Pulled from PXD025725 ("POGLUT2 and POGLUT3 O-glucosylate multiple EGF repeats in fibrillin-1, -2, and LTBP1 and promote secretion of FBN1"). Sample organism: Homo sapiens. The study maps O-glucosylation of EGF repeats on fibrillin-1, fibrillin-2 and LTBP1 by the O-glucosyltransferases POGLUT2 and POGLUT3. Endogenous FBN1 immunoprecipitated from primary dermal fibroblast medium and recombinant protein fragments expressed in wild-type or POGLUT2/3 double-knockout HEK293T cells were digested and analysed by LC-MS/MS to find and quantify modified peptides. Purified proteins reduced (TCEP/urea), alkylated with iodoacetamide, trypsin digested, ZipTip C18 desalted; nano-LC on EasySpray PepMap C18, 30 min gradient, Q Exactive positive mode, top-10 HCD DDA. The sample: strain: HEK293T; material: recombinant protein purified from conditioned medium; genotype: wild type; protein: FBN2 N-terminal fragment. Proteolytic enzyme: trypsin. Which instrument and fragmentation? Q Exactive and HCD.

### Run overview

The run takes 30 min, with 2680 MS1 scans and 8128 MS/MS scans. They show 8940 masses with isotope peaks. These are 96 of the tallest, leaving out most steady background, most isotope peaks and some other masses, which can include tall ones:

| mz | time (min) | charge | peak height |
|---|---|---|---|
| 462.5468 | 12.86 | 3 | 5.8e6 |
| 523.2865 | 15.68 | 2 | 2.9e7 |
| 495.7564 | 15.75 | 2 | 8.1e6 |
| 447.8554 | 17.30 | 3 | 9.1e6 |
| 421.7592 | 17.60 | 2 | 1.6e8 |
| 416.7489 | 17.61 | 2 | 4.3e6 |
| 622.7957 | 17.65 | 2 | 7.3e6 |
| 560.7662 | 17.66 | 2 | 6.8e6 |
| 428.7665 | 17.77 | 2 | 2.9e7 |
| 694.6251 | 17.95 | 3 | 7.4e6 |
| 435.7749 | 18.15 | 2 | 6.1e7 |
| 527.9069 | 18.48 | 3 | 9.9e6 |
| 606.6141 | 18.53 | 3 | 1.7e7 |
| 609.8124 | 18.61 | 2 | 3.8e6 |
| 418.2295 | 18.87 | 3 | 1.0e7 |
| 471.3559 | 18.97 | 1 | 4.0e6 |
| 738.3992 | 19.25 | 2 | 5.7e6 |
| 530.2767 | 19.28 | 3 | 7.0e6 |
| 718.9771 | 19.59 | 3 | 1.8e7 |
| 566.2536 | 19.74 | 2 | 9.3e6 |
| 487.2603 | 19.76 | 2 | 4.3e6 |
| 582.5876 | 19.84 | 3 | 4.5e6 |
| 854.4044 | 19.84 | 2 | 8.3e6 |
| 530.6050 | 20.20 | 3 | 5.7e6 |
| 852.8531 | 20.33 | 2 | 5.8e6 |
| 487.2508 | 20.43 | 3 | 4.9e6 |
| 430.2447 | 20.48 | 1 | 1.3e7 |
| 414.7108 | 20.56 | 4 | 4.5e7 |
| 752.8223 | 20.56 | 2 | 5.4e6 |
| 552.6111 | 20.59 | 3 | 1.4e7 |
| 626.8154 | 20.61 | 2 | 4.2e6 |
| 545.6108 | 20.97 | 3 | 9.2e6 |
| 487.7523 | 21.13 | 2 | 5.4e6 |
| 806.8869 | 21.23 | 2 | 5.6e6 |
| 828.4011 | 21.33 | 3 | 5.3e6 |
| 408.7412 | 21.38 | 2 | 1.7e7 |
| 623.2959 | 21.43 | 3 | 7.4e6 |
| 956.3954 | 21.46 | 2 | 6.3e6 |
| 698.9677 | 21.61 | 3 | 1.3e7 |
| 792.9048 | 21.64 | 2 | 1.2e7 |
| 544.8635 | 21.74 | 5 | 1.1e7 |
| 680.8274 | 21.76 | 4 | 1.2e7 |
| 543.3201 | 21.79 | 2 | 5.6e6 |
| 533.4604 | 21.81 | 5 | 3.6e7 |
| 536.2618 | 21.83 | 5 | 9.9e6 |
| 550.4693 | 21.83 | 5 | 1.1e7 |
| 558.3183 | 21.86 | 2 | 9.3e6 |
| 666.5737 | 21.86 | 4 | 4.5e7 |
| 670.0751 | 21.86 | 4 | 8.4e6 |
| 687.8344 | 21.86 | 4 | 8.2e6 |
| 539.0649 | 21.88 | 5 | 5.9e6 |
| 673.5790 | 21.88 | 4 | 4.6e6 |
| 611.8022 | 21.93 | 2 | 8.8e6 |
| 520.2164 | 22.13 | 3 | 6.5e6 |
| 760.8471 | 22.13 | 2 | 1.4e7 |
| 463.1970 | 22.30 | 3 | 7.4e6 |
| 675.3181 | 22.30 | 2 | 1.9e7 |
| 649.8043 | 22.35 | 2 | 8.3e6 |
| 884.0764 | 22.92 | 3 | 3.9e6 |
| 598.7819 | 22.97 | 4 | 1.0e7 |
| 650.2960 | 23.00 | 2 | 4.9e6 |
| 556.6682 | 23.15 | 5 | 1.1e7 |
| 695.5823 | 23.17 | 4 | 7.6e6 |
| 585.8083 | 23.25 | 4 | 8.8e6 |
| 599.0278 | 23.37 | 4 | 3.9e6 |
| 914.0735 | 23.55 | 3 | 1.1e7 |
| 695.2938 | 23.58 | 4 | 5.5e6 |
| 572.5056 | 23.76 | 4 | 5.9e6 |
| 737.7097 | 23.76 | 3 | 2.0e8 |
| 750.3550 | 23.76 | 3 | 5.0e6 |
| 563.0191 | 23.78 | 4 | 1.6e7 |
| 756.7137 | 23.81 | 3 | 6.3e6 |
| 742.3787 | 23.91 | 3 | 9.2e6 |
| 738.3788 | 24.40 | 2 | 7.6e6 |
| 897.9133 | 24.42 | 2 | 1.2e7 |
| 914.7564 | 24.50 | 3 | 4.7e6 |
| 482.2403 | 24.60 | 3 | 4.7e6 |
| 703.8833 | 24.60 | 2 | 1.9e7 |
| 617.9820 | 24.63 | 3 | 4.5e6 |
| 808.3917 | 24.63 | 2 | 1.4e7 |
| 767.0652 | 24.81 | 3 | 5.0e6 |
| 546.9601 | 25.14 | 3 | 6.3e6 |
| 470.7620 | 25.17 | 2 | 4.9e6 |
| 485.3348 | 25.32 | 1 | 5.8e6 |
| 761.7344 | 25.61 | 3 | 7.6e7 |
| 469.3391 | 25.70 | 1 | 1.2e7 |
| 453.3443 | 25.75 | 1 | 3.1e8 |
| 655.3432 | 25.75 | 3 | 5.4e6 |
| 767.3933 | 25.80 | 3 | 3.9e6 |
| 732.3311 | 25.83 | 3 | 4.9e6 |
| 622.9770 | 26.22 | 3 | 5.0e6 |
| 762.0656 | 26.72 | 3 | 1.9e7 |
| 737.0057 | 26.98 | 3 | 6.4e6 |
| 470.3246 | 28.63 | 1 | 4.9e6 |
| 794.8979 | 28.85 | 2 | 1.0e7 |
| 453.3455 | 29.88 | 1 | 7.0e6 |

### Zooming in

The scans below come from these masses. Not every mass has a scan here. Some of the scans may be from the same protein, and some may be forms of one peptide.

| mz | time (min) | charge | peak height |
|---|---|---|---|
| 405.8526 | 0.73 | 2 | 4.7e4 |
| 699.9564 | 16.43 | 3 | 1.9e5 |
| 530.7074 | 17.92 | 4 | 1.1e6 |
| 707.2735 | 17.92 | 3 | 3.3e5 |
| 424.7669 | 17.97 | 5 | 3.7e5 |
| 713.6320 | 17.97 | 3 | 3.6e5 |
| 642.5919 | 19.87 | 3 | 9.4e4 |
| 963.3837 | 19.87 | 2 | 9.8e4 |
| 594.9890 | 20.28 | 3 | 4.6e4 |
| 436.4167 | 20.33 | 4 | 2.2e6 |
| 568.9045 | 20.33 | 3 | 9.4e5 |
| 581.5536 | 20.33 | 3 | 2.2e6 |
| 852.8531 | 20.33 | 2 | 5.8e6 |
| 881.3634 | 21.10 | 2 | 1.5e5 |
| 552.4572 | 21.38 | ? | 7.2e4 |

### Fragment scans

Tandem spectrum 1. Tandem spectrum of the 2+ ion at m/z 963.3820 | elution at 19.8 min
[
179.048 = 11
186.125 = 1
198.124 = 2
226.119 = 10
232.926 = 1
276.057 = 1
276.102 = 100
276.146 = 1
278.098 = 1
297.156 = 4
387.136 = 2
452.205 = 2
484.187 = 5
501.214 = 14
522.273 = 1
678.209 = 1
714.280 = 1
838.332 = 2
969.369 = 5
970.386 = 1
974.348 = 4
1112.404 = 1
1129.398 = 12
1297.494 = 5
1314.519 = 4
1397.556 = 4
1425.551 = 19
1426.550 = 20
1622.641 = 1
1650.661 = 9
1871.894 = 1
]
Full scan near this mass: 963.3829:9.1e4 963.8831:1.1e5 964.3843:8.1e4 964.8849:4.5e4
Matched peaks: 276.10 -> y(2), 1426.55 -> b(12)+i, 1425.55 -> b(12), 501.21 -> y(4), 1129.40 -> b(9), 179.05 -> y(1), 226.12 -> internal QP, 1650.66 -> b(14), 1297.49 -> b(11), 484.19 -> y(4)-17, 969.37 -> b(8), 1397.56 -> a(12), 297.16 -> internal PAQ, 452.21 -> b(4), 838.33 -> b(7), 198.12 -> internal QP-28, 387.14 -> y(3)-17, 678.21 -> internal PC(+57.02)EMC(+57.02)
First choice: AWGHPC(+57.02)EMC(+57.02)PAQPQPC(+57.02) - secure, 99%
Source protein: Fibrillin-2 (FBN2, P35556)

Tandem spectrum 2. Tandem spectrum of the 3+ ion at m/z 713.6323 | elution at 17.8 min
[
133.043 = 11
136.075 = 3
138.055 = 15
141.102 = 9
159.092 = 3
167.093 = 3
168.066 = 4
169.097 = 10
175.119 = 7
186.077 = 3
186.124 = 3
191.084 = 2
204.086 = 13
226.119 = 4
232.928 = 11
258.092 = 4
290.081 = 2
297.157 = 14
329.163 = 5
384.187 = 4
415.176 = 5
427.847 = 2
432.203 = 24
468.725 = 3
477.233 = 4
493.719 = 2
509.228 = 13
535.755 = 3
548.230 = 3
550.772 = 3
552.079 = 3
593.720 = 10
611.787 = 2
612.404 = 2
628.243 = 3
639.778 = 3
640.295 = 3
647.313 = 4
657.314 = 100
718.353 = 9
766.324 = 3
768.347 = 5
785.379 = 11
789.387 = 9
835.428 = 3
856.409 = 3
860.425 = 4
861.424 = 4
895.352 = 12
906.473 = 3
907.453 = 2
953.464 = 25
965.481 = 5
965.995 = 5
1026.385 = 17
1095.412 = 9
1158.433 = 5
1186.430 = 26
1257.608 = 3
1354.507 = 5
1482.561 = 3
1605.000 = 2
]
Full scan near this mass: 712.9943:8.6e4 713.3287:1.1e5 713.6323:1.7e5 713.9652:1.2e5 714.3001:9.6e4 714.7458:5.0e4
Matched peaks: 657.31 -> y(5), 1186.43 -> b(9), 953.46 -> y(8), 432.20 -> y(3), 1026.39 -> b(8), 297.16 -> internal PAQ, 509.23 -> b(4), 895.35 -> b(7), 785.38 -> y(6), 133.04 -> imm. C(cam), 169.10 -> internal PA, 593.72 -> b(9)^2, 141.10 -> internal PA-28, 175.12 -> y(1), 415.18 -> y(3)-17, 1158.43 -> a(9), 329.16 -> y(5)^2, 768.35 -> y(6)-17, 1354.51 -> b(11), 226.12 -> internal QP, 258.09 -> internal PC(+57.02), 477.23 -> y(8)^2, 159.09 -> imm. W, 856.41 -> y(7), 1482.56 -> b(12), 468.73 -> y(8)-17^2, 640.30 -> y(5)-17, 766.32 -> b(6), 290.08 -> internal C(+57.02)E
First choice: (+57.02)-AWGHPC(+57.02)EMC(+57.02)PAQPQPC(+57.02)R - uncertain, 40%; or AWGH(+57.02)PC(+57.02)EMC(+57.02)PAQPQPC(+57.02)R - outside chance, 30%
The site of the modification is ambiguous.
Source protein: Fibrillin-2 (FBN2, P35556), if the peptide is right

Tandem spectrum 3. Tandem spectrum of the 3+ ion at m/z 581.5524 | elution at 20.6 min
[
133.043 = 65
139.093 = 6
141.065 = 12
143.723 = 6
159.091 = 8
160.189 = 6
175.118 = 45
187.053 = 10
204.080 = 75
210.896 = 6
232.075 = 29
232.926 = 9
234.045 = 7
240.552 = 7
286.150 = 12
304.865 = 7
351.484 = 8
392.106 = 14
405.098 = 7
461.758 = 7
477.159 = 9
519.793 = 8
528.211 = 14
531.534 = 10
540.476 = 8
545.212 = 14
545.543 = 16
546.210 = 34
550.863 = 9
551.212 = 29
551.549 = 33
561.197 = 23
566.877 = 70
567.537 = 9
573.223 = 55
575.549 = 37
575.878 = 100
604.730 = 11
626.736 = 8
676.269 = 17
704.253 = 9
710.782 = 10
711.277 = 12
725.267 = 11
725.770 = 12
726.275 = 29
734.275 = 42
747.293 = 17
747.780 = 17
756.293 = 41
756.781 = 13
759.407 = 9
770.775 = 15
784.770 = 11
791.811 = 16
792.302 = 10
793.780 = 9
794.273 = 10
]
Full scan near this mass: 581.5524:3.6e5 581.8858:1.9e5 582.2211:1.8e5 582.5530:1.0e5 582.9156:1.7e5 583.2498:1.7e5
Matched peaks: 575.88 -> parent-17^3, 204.08 -> a(2), 133.04 -> a(1), 175.12 -> y(1), 756.29 -> y(12)^2, 575.55 -> parent-18^3, 232.08 -> b(2), 747.29 -> y(12)-18^2, 676.27 -> y(11)^2, 747.78 -> y(12)-17^2, 791.81 -> y(13)^2, 528.21 -> y(13)^3, 392.11 -> b(3), 545.21 -> y(9)^2, 626.74 -> y(10)^2
First choice: C(+57.02)AC(+57.02)VYGFTGPQC(+57.02)ER + a calcium ion in place of two protons (+37.947 Da) (site open) - outside chance, 25%
Source protein: Fibrillin-2 (FBN2, P35556), if the peptide is right

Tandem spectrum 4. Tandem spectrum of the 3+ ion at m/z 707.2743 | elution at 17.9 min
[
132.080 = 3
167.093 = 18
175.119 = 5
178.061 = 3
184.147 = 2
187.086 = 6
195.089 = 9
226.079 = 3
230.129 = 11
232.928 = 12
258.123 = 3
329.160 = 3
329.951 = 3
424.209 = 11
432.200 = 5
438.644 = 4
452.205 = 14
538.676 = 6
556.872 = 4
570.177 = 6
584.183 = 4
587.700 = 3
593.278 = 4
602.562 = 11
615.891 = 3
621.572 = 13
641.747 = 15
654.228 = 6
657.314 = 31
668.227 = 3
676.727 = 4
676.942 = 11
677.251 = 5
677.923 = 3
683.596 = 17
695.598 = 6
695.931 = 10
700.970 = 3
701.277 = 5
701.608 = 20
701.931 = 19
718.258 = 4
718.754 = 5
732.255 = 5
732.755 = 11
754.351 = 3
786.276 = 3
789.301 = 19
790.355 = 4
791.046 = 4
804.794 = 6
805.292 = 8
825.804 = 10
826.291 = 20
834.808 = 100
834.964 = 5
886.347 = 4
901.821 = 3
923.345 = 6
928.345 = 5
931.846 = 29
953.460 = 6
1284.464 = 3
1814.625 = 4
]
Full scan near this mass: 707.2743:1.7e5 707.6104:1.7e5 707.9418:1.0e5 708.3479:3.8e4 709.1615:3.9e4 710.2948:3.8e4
Matched peaks: 834.81 -> y(13)^2, 657.31 -> y(5), 931.85 -> y(15)^2, 826.29 -> y(13)-17^2, 167.09 -> internal GH-28, 683.60 -> y(16)^3, 452.21 -> b(4), 230.13 -> a(2), 602.56 -> y(14)^3, 424.21 -> a(4), 825.80 -> y(13)-18^2, 195.09 -> internal GH, 923.35 -> y(15)-17^2, 953.46 -> y(8), 732.26 -> b(12)^2, 701.28 -> parent-18^3, 432.20 -> y(3), 175.12 -> y(1), 438.64 -> b(7)^2, 584.18 -> b(9)^2, 786.28 -> y(12)^2, 668.23 -> b(11)^2, 258.12 -> b(2), 329.16 -> y(5)^2
First choice: AWGHPC(+57.02)EMC(+57.02)PAQPQPC(+57.02)R with a calcium ion in place of two protons (+37.947 Da); the site is not settled - probable, 90%
Source protein: Fibrillin-2 (FBN2, P35556)

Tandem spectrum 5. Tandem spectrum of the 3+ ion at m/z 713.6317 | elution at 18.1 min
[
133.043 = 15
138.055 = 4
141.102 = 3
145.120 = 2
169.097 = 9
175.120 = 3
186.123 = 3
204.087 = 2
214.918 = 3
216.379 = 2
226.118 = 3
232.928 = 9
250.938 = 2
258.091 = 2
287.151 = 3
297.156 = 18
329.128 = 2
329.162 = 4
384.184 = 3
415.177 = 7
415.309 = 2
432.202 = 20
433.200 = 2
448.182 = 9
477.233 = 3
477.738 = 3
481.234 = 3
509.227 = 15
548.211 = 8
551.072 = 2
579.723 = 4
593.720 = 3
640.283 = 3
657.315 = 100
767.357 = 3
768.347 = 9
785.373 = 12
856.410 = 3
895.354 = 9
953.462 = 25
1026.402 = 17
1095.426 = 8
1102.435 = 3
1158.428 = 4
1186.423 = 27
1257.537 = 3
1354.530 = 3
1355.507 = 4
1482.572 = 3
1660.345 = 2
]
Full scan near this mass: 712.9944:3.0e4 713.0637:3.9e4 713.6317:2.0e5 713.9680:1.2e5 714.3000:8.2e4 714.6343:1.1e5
Matched peaks: 657.32 -> y(5), 1186.42 -> b(9), 953.46 -> y(8), 432.20 -> y(3), 297.16 -> internal PAQ, 1026.40 -> b(8), 509.23 -> b(4), 133.04 -> imm. C(cam), 785.37 -> y(6), 169.10 -> internal PA, 895.35 -> b(7), 768.35 -> y(6)-17, 448.18 -> b(7)^2, 415.18 -> y(3)-17, 329.16 -> y(5)^2, 1158.43 -> a(9), 593.72 -> b(9)^2, 1482.57 -> b(12), 856.41 -> y(7), 481.23 -> a(4), 226.12 -> internal QP, 175.12 -> y(1), 640.28 -> y(5)-17, 1354.53 -> b(11), 477.74 -> y(8)^2+i, 141.10 -> internal PA-28, 477.23 -> y(8)^2, 287.15 -> a(2), 329.13 -> internal C(+57.02)PA, 258.09 -> internal PC(+57.02)
First choice: (+57.02)-AWGHPC(+57.02)EMC(+57.02)PAQPQPC(+57.02)R - uncertain, 45%; or AWGH(+57.02)PC(+57.02)EMC(+57.02)PAQPQPC(+57.02)R - outside chance, 30%
The site of the modification is ambiguous.
Source protein: Fibrillin-2 (FBN2, P35556), if the peptide is right

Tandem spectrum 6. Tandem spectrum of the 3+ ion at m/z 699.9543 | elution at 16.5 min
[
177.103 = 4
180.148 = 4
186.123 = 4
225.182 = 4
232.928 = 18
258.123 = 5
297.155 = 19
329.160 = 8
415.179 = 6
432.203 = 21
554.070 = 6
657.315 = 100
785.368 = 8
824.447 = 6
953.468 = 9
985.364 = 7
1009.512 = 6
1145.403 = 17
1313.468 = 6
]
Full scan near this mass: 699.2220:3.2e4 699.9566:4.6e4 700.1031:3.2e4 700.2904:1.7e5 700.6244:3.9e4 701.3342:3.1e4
Compared with scan 4, the neutral mass is about 21.96 Da lighter. The peaks in common include that scan's b(2), y(3), y(5), y(5)^2 and y(8).
Matched peaks: 657.32 -> y(5), 432.20 -> y(3), 297.16 -> internal PAQ, 1145.40 -> b(9), 953.47 -> y(8), 785.37 -> y(6), 329.16 -> y(5)^2, 985.36 -> b(8), 1313.47 -> b(11), 415.18 -> y(3)-17, 258.12 -> b(2)
First choice: AWGHPC(+57.02)EM(+15.99)C(+57.02)PAQPQPC(+57.02)R - probable, 90%
Source protein: Fibrillin-2 (FBN2, P35556)

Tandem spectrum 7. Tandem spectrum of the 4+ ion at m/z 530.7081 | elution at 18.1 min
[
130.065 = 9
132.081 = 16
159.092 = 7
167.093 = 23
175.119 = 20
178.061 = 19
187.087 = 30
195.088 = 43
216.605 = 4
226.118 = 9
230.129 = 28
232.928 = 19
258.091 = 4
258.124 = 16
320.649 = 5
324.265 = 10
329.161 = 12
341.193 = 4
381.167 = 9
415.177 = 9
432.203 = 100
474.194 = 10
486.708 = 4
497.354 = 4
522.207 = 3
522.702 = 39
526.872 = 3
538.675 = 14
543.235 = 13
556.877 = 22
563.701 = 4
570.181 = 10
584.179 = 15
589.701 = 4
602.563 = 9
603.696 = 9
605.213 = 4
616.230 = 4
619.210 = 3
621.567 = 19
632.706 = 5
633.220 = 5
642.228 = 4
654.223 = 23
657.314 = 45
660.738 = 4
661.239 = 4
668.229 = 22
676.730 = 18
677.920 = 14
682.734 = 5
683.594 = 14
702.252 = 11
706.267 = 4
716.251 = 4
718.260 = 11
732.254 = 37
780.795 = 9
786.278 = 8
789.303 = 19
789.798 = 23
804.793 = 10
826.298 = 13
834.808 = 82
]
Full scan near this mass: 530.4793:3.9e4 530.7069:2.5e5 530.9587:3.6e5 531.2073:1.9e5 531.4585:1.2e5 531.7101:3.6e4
Same neutral mass as scan 4, at another charge and at about the same time. The peaks in common include that scan's y(1), y(3), y(5), y(5)^2, y(12)^2, y(13)^2, y(14)^3 and y(16)^3.
Matched peaks: 432.20 -> y(3), 834.81 -> y(13)^2, 657.31 -> y(5), 195.09 -> internal GH, 732.25 -> b(12)^2, 230.13 -> a(2), 167.09 -> internal GH-28, 668.23 -> b(11)^2, 175.12 -> y(1), 621.57 -> y(15)^3, 258.12 -> b(2), 584.18 -> b(9)^2, 683.59 -> y(16)^3, 826.30 -> y(13)-17^2, 543.24 -> y(4)-17, 329.16 -> y(5)^2, 415.18 -> y(3)-17, 381.17 -> internal WGH, 602.56 -> y(14)^3, 226.12 -> internal QP, 786.28 -> y(12)^2, 159.09 -> imm. W, 632.71 -> b(10)^2, 320.65 -> y(5)-17^2, 706.27 -> y(11)^2, 258.09 -> internal PC(+57.02), 216.61 -> y(3)^2
First choice: AWGHPC(+57.02)EMC(+57.02)PAQPQPC(+57.02)R with a calcium ion in place of two protons (+37.947 Da) (unlocalised) - probable, 90%
Source protein: Fibrillin-2 (FBN2, P35556)

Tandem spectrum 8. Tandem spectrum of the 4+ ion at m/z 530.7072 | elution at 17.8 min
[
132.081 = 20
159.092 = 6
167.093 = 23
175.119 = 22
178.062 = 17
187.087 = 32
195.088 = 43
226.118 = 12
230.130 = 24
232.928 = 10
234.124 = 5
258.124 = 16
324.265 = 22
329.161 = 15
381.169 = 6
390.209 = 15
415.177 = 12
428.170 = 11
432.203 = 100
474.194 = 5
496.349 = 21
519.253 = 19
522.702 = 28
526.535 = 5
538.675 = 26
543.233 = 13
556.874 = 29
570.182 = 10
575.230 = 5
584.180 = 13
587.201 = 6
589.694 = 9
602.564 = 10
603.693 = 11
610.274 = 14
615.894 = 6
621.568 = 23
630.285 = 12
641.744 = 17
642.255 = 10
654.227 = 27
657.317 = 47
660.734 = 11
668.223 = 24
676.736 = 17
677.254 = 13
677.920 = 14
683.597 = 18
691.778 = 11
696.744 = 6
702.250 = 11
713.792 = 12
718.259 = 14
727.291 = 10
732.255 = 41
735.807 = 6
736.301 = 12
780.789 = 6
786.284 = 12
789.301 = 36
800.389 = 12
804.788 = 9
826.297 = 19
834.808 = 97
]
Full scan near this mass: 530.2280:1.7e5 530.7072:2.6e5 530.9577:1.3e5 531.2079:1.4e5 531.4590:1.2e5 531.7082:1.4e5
The same neutral mass as scan 4, in a different charge state and at about the same time. The peaks in common include that scan's y(1), y(3), y(5), y(5)^2, y(12)^2, y(13)^2, y(14)^3 and y(16)^3.
Matched peaks: 432.20 -> y(3), 834.81 -> y(13)^2, 657.32 -> y(5), 195.09 -> internal GH, 732.26 -> b(12)^2, 230.13 -> a(2), 668.22 -> b(11)^2, 621.57 -> y(15)^3, 167.09 -> internal GH-28, 175.12 -> y(1), 826.30 -> y(13)-17^2, 683.60 -> y(16)^3, 258.12 -> b(2), 329.16 -> y(5)^2, 584.18 -> b(9)^2, 543.23 -> y(4)-17, 786.28 -> y(12)^2, 415.18 -> y(3)-17, 226.12 -> internal QP, 602.56 -> y(14)^3, 159.09 -> imm. W, 381.17 -> internal WGH, 780.79 -> b(13)^2
First choice: AWGHPC(+57.02)EMC(+57.02)PAQPQPC(+57.02)R with a calcium ion in place of two protons (+37.947 Da) (unlocalised) - probable, 90%
Source protein: Fibrillin-2 (FBN2, P35556)

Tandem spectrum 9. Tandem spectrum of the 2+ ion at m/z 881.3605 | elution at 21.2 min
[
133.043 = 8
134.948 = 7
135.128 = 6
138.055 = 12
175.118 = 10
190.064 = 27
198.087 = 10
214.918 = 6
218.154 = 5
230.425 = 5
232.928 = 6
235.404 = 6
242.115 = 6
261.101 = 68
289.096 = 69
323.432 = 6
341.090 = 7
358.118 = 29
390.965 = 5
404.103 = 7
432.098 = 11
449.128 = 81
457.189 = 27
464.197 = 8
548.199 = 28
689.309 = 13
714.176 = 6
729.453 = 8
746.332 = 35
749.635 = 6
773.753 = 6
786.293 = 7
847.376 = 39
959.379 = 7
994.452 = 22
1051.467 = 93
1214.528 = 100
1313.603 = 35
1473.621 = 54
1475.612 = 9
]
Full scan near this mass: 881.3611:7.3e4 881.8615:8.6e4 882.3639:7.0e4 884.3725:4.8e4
Matched peaks: 1214.53 -> y(10), 1051.47 -> y(9), 449.13 -> b(3), 289.10 -> b(2), 261.10 -> a(2), 1473.62 -> y(12), 847.38 -> y(7), 1313.60 -> y(11), 746.33 -> y(6), 548.20 -> b(4), 190.06 -> a(1), 994.45 -> y(8), 689.31 -> y(5), 175.12 -> y(1), 464.20 -> y(3), 133.04 -> imm. C(cam)
First choice: (+57.02)-C(+57.02)AC(+57.02)VYGFTGPQC(+57.02)ER - favoured, 70%
Source protein: Fibrillin-2 (FBN2, P35556), if the peptide is right

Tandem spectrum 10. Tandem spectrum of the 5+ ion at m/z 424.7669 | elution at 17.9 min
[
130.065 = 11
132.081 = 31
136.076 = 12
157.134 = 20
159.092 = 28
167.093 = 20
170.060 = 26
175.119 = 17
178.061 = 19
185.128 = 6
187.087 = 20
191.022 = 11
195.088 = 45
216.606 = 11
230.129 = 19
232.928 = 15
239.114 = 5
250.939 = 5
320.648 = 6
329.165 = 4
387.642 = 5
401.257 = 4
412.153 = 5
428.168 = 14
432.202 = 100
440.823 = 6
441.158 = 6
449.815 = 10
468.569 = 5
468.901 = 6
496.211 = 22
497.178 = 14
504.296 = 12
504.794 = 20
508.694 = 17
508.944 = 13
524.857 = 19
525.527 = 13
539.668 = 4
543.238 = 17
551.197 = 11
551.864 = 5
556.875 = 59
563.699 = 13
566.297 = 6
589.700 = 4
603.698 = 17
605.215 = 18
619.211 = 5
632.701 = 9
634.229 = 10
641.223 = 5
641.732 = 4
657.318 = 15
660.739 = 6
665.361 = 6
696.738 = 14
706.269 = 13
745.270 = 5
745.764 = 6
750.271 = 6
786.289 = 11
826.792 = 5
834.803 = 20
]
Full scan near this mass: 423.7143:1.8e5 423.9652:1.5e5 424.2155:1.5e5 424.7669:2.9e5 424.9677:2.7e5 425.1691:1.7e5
Same neutral mass and time as scan 4, whose y(3), y(5), y(5)^2, y(12)^2 and y(13)^2 recur. So this is probably the same peptide, although on its own this scan gives no match.
Matched peaks: none
First choice: unidentified

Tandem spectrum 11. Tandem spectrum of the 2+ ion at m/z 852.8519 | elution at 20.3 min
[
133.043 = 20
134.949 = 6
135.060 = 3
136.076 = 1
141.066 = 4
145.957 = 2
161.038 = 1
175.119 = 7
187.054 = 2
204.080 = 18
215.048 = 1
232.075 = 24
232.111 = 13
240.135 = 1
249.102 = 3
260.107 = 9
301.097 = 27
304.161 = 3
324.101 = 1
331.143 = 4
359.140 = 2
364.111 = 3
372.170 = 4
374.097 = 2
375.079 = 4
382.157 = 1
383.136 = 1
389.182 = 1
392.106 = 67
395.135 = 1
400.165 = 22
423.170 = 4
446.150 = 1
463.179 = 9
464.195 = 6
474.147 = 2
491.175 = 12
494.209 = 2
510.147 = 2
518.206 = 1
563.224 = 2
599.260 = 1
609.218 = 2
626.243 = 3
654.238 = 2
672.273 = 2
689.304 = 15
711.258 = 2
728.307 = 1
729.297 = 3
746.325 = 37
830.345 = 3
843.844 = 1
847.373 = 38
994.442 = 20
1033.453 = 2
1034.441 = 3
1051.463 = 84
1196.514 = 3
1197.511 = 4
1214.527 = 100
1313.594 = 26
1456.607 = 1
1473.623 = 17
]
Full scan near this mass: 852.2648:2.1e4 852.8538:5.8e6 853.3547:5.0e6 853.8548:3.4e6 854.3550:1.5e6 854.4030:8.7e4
Matched peaks: 1214.53 -> y(10), 1051.46 -> y(9), 392.11 -> b(3), 847.37 -> y(7), 746.33 -> y(6), 1313.59 -> y(11), 232.08 -> b(2), 994.44 -> y(8), 133.04 -> a(1), 204.08 -> a(2), 1473.62 -> y(12), 689.30 -> y(5), 232.11 -> internal C(+57.02)V-28, 491.18 -> b(4), 463.18 -> a(4), 260.11 -> internal C(+57.02)V, 175.12 -> y(1), 464.20 -> y(3), 423.17 -> internal C(+57.02)VY, 331.14 -> internal AC(+57.02)V, 1197.51 -> y(10)-18+i, 304.16 -> y(2), 1196.51 -> y(10)-18, 1034.44 -> y(9)-17, 364.11 -> a(3), 830.35 -> y(7)-17, 729.30 -> y(6)-17, 626.24 -> a(5), 1033.45 -> y(9)-18, 654.24 -> b(5), 672.27 -> y(5)-17, 374.10 -> b(3)-18, 711.26 -> b(6), 494.21 -> internal AC(+57.02)VY, 136.08 -> imm. Y, 1456.61 -> y(12)-17, 843.84 -> parent-18^2, 728.31 -> y(6)-18
First choice: C(+57.02)AC(+57.02)VYGFTGPQC(+57.02)ER - secure, 99%
Source protein: Fibrillin-2 (FBN2, P35556)

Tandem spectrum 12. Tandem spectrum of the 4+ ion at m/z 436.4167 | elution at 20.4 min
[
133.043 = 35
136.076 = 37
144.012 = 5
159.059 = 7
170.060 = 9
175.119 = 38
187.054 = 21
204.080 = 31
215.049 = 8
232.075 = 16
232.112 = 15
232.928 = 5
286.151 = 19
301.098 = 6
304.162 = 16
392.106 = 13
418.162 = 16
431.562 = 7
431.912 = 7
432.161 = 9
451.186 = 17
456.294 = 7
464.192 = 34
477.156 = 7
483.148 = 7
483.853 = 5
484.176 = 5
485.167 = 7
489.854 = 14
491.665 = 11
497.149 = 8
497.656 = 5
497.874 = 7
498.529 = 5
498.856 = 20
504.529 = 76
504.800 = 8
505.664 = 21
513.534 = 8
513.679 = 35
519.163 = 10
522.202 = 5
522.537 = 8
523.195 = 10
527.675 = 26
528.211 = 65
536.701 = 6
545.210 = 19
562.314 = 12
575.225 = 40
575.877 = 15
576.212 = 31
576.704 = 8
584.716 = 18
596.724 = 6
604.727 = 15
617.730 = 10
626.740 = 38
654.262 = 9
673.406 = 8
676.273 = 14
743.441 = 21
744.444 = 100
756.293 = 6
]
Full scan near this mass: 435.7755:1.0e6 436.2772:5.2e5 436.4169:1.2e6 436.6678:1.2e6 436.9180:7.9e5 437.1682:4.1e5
Matched peaks: none
First choice: unidentified

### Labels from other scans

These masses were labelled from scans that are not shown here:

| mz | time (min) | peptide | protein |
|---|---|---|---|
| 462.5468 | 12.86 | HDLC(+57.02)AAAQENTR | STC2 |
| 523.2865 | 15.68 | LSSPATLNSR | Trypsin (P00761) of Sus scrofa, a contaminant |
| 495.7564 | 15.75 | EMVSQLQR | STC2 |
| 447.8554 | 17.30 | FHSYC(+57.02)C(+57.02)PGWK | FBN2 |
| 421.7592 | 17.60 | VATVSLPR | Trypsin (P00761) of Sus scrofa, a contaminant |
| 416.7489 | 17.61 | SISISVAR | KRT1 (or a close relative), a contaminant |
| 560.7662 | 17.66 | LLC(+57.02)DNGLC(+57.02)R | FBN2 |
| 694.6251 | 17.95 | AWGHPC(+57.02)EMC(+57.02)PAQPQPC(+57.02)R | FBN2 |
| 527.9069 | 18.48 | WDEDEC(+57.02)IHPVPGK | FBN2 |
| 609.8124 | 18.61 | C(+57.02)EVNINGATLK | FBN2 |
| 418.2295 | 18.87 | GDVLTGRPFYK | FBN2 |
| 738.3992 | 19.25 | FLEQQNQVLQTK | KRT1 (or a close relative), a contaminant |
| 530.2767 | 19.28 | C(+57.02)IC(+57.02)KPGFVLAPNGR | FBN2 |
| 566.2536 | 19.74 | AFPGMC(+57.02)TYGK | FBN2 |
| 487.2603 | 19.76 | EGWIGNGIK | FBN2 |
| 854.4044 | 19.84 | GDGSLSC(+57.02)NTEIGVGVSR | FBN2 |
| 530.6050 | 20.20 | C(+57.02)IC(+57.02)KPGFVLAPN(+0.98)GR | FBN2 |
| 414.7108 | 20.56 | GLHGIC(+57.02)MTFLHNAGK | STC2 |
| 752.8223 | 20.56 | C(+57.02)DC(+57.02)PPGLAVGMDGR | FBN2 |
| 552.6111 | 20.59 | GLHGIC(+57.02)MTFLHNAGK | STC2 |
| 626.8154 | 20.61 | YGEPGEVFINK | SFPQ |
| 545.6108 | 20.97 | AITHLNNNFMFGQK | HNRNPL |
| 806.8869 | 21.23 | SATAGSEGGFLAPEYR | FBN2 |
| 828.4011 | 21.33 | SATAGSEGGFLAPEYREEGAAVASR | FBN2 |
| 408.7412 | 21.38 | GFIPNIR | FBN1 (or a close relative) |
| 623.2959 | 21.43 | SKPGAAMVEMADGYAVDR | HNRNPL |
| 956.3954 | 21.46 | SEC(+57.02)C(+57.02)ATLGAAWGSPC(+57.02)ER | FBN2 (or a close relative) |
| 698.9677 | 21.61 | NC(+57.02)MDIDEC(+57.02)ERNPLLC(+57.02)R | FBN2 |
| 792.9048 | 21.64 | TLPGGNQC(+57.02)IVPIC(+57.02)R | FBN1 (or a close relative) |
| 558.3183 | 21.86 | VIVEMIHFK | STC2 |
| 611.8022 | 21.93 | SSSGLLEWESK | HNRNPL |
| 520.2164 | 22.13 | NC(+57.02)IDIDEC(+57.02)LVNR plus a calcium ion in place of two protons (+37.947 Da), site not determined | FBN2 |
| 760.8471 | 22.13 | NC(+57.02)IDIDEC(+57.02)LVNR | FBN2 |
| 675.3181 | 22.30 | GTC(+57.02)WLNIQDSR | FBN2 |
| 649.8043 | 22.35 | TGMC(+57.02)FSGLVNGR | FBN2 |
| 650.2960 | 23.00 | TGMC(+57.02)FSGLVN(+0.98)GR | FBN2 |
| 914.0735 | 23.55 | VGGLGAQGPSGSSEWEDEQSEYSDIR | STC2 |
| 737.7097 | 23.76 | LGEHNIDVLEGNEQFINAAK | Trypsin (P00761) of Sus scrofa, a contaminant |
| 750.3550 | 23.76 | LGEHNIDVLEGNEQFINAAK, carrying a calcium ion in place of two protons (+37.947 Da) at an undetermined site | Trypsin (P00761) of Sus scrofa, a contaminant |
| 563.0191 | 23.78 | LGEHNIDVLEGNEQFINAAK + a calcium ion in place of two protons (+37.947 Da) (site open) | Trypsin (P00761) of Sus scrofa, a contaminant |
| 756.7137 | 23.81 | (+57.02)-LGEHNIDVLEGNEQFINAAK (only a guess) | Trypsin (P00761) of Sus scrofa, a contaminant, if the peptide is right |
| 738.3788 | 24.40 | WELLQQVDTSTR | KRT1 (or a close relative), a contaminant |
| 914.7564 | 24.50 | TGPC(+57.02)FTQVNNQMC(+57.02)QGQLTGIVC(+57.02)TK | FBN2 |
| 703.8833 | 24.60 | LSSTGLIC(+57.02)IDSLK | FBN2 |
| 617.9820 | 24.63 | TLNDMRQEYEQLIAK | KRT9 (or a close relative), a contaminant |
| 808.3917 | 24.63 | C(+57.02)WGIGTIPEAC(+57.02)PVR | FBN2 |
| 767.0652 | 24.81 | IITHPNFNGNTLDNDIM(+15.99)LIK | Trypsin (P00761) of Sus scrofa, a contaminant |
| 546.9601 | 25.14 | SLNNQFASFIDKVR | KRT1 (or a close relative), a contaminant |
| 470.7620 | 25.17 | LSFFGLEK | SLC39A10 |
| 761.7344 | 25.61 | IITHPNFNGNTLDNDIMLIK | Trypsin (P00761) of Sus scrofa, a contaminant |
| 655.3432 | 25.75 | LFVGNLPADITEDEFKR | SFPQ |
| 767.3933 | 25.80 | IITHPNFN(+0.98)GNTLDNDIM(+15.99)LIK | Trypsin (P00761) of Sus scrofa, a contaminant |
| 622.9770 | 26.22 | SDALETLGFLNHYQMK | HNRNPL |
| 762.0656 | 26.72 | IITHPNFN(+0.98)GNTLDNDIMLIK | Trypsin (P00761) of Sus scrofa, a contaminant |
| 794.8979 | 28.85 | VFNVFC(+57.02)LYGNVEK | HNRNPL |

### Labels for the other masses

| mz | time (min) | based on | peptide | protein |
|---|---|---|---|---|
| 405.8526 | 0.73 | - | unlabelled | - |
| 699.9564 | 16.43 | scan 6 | AWGHPC(+57.02)EM(+15.99)C(+57.02)PAQPQPC(+57.02)R | FBN2 |
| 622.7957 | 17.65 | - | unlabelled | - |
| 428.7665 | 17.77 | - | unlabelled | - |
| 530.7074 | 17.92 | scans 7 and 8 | AWGHPC(+57.02)EMC(+57.02)PAQPQPC(+57.02)R with a calcium ion in place of two protons (+37.947 Da) (unlocalised) | FBN2 |
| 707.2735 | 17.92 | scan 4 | AWGHPC(+57.02)EMC(+57.02)PAQPQPC(+57.02)R + a calcium ion in place of two protons (+37.947 Da) (site open) | FBN2 |
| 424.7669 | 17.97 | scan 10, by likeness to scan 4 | AWGHPC(+57.02)EMC(+57.02)PAQPQPC(+57.02)R with a calcium ion in place of two protons (+37.947 Da) (unlocalised) | FBN2 |
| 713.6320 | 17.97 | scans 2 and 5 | (+57.02)-AWGHPC(+57.02)EMC(+57.02)PAQPQPC(+57.02)R (only a guess) | FBN2, if the peptide is right |
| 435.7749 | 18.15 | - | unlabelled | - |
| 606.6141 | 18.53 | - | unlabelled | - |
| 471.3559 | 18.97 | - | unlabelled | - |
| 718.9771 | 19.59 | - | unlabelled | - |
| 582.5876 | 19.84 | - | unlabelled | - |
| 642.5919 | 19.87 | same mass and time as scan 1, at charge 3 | AWGHPC(+57.02)EMC(+57.02)PAQPQPC(+57.02) | FBN2 |
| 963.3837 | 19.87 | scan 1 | AWGHPC(+57.02)EMC(+57.02)PAQPQPC(+57.02) | FBN2 |
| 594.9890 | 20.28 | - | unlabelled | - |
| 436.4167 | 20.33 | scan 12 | unlabelled | - |
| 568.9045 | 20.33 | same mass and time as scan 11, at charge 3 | C(+57.02)AC(+57.02)VYGFTGPQC(+57.02)ER | FBN2 |
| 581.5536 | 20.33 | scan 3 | C(+57.02)AC(+57.02)VYGFTGPQC(+57.02)ER and a calcium ion in place of two protons (+37.947 Da), position not fixed by the fragments (only a guess) | FBN2, if the peptide is right |
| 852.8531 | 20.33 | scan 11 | C(+57.02)AC(+57.02)VYGFTGPQC(+57.02)ER | FBN2 |
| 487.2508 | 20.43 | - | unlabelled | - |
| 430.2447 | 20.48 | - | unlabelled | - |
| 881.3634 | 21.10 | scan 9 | (+57.02)-C(+57.02)AC(+57.02)VYGFTGPQC(+57.02)ER (uncertain) | FBN2, if the peptide is right |
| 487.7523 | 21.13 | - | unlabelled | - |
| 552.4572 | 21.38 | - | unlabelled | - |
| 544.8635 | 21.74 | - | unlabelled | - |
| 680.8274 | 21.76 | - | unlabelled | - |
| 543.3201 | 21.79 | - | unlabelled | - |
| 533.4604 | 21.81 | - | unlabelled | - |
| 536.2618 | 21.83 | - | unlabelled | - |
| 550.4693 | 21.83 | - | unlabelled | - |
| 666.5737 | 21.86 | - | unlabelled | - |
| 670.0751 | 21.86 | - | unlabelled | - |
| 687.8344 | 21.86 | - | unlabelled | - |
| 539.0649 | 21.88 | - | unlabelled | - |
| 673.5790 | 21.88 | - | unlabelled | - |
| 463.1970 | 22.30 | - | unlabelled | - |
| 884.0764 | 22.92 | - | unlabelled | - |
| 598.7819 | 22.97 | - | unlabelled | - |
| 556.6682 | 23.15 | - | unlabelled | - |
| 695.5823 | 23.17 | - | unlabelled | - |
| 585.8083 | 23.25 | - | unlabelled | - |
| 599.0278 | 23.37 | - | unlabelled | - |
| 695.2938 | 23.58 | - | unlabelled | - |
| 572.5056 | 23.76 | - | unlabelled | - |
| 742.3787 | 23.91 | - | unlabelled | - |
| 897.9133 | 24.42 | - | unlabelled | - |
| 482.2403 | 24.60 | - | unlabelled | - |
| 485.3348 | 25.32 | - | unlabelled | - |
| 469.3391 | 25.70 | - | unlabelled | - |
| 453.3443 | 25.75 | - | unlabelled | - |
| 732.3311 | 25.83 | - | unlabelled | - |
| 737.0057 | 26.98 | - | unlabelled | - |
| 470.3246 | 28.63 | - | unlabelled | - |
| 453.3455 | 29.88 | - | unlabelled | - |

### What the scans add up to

- Scans 1, 4, 6, 7, 8 and 11: 3 peptides of Fibrillin-2 (FBN2, P35556). These scans cover residues 196-209 and 246-262 of its 2912 residues. Scans 2, 3, 5 and 9 may belong here too.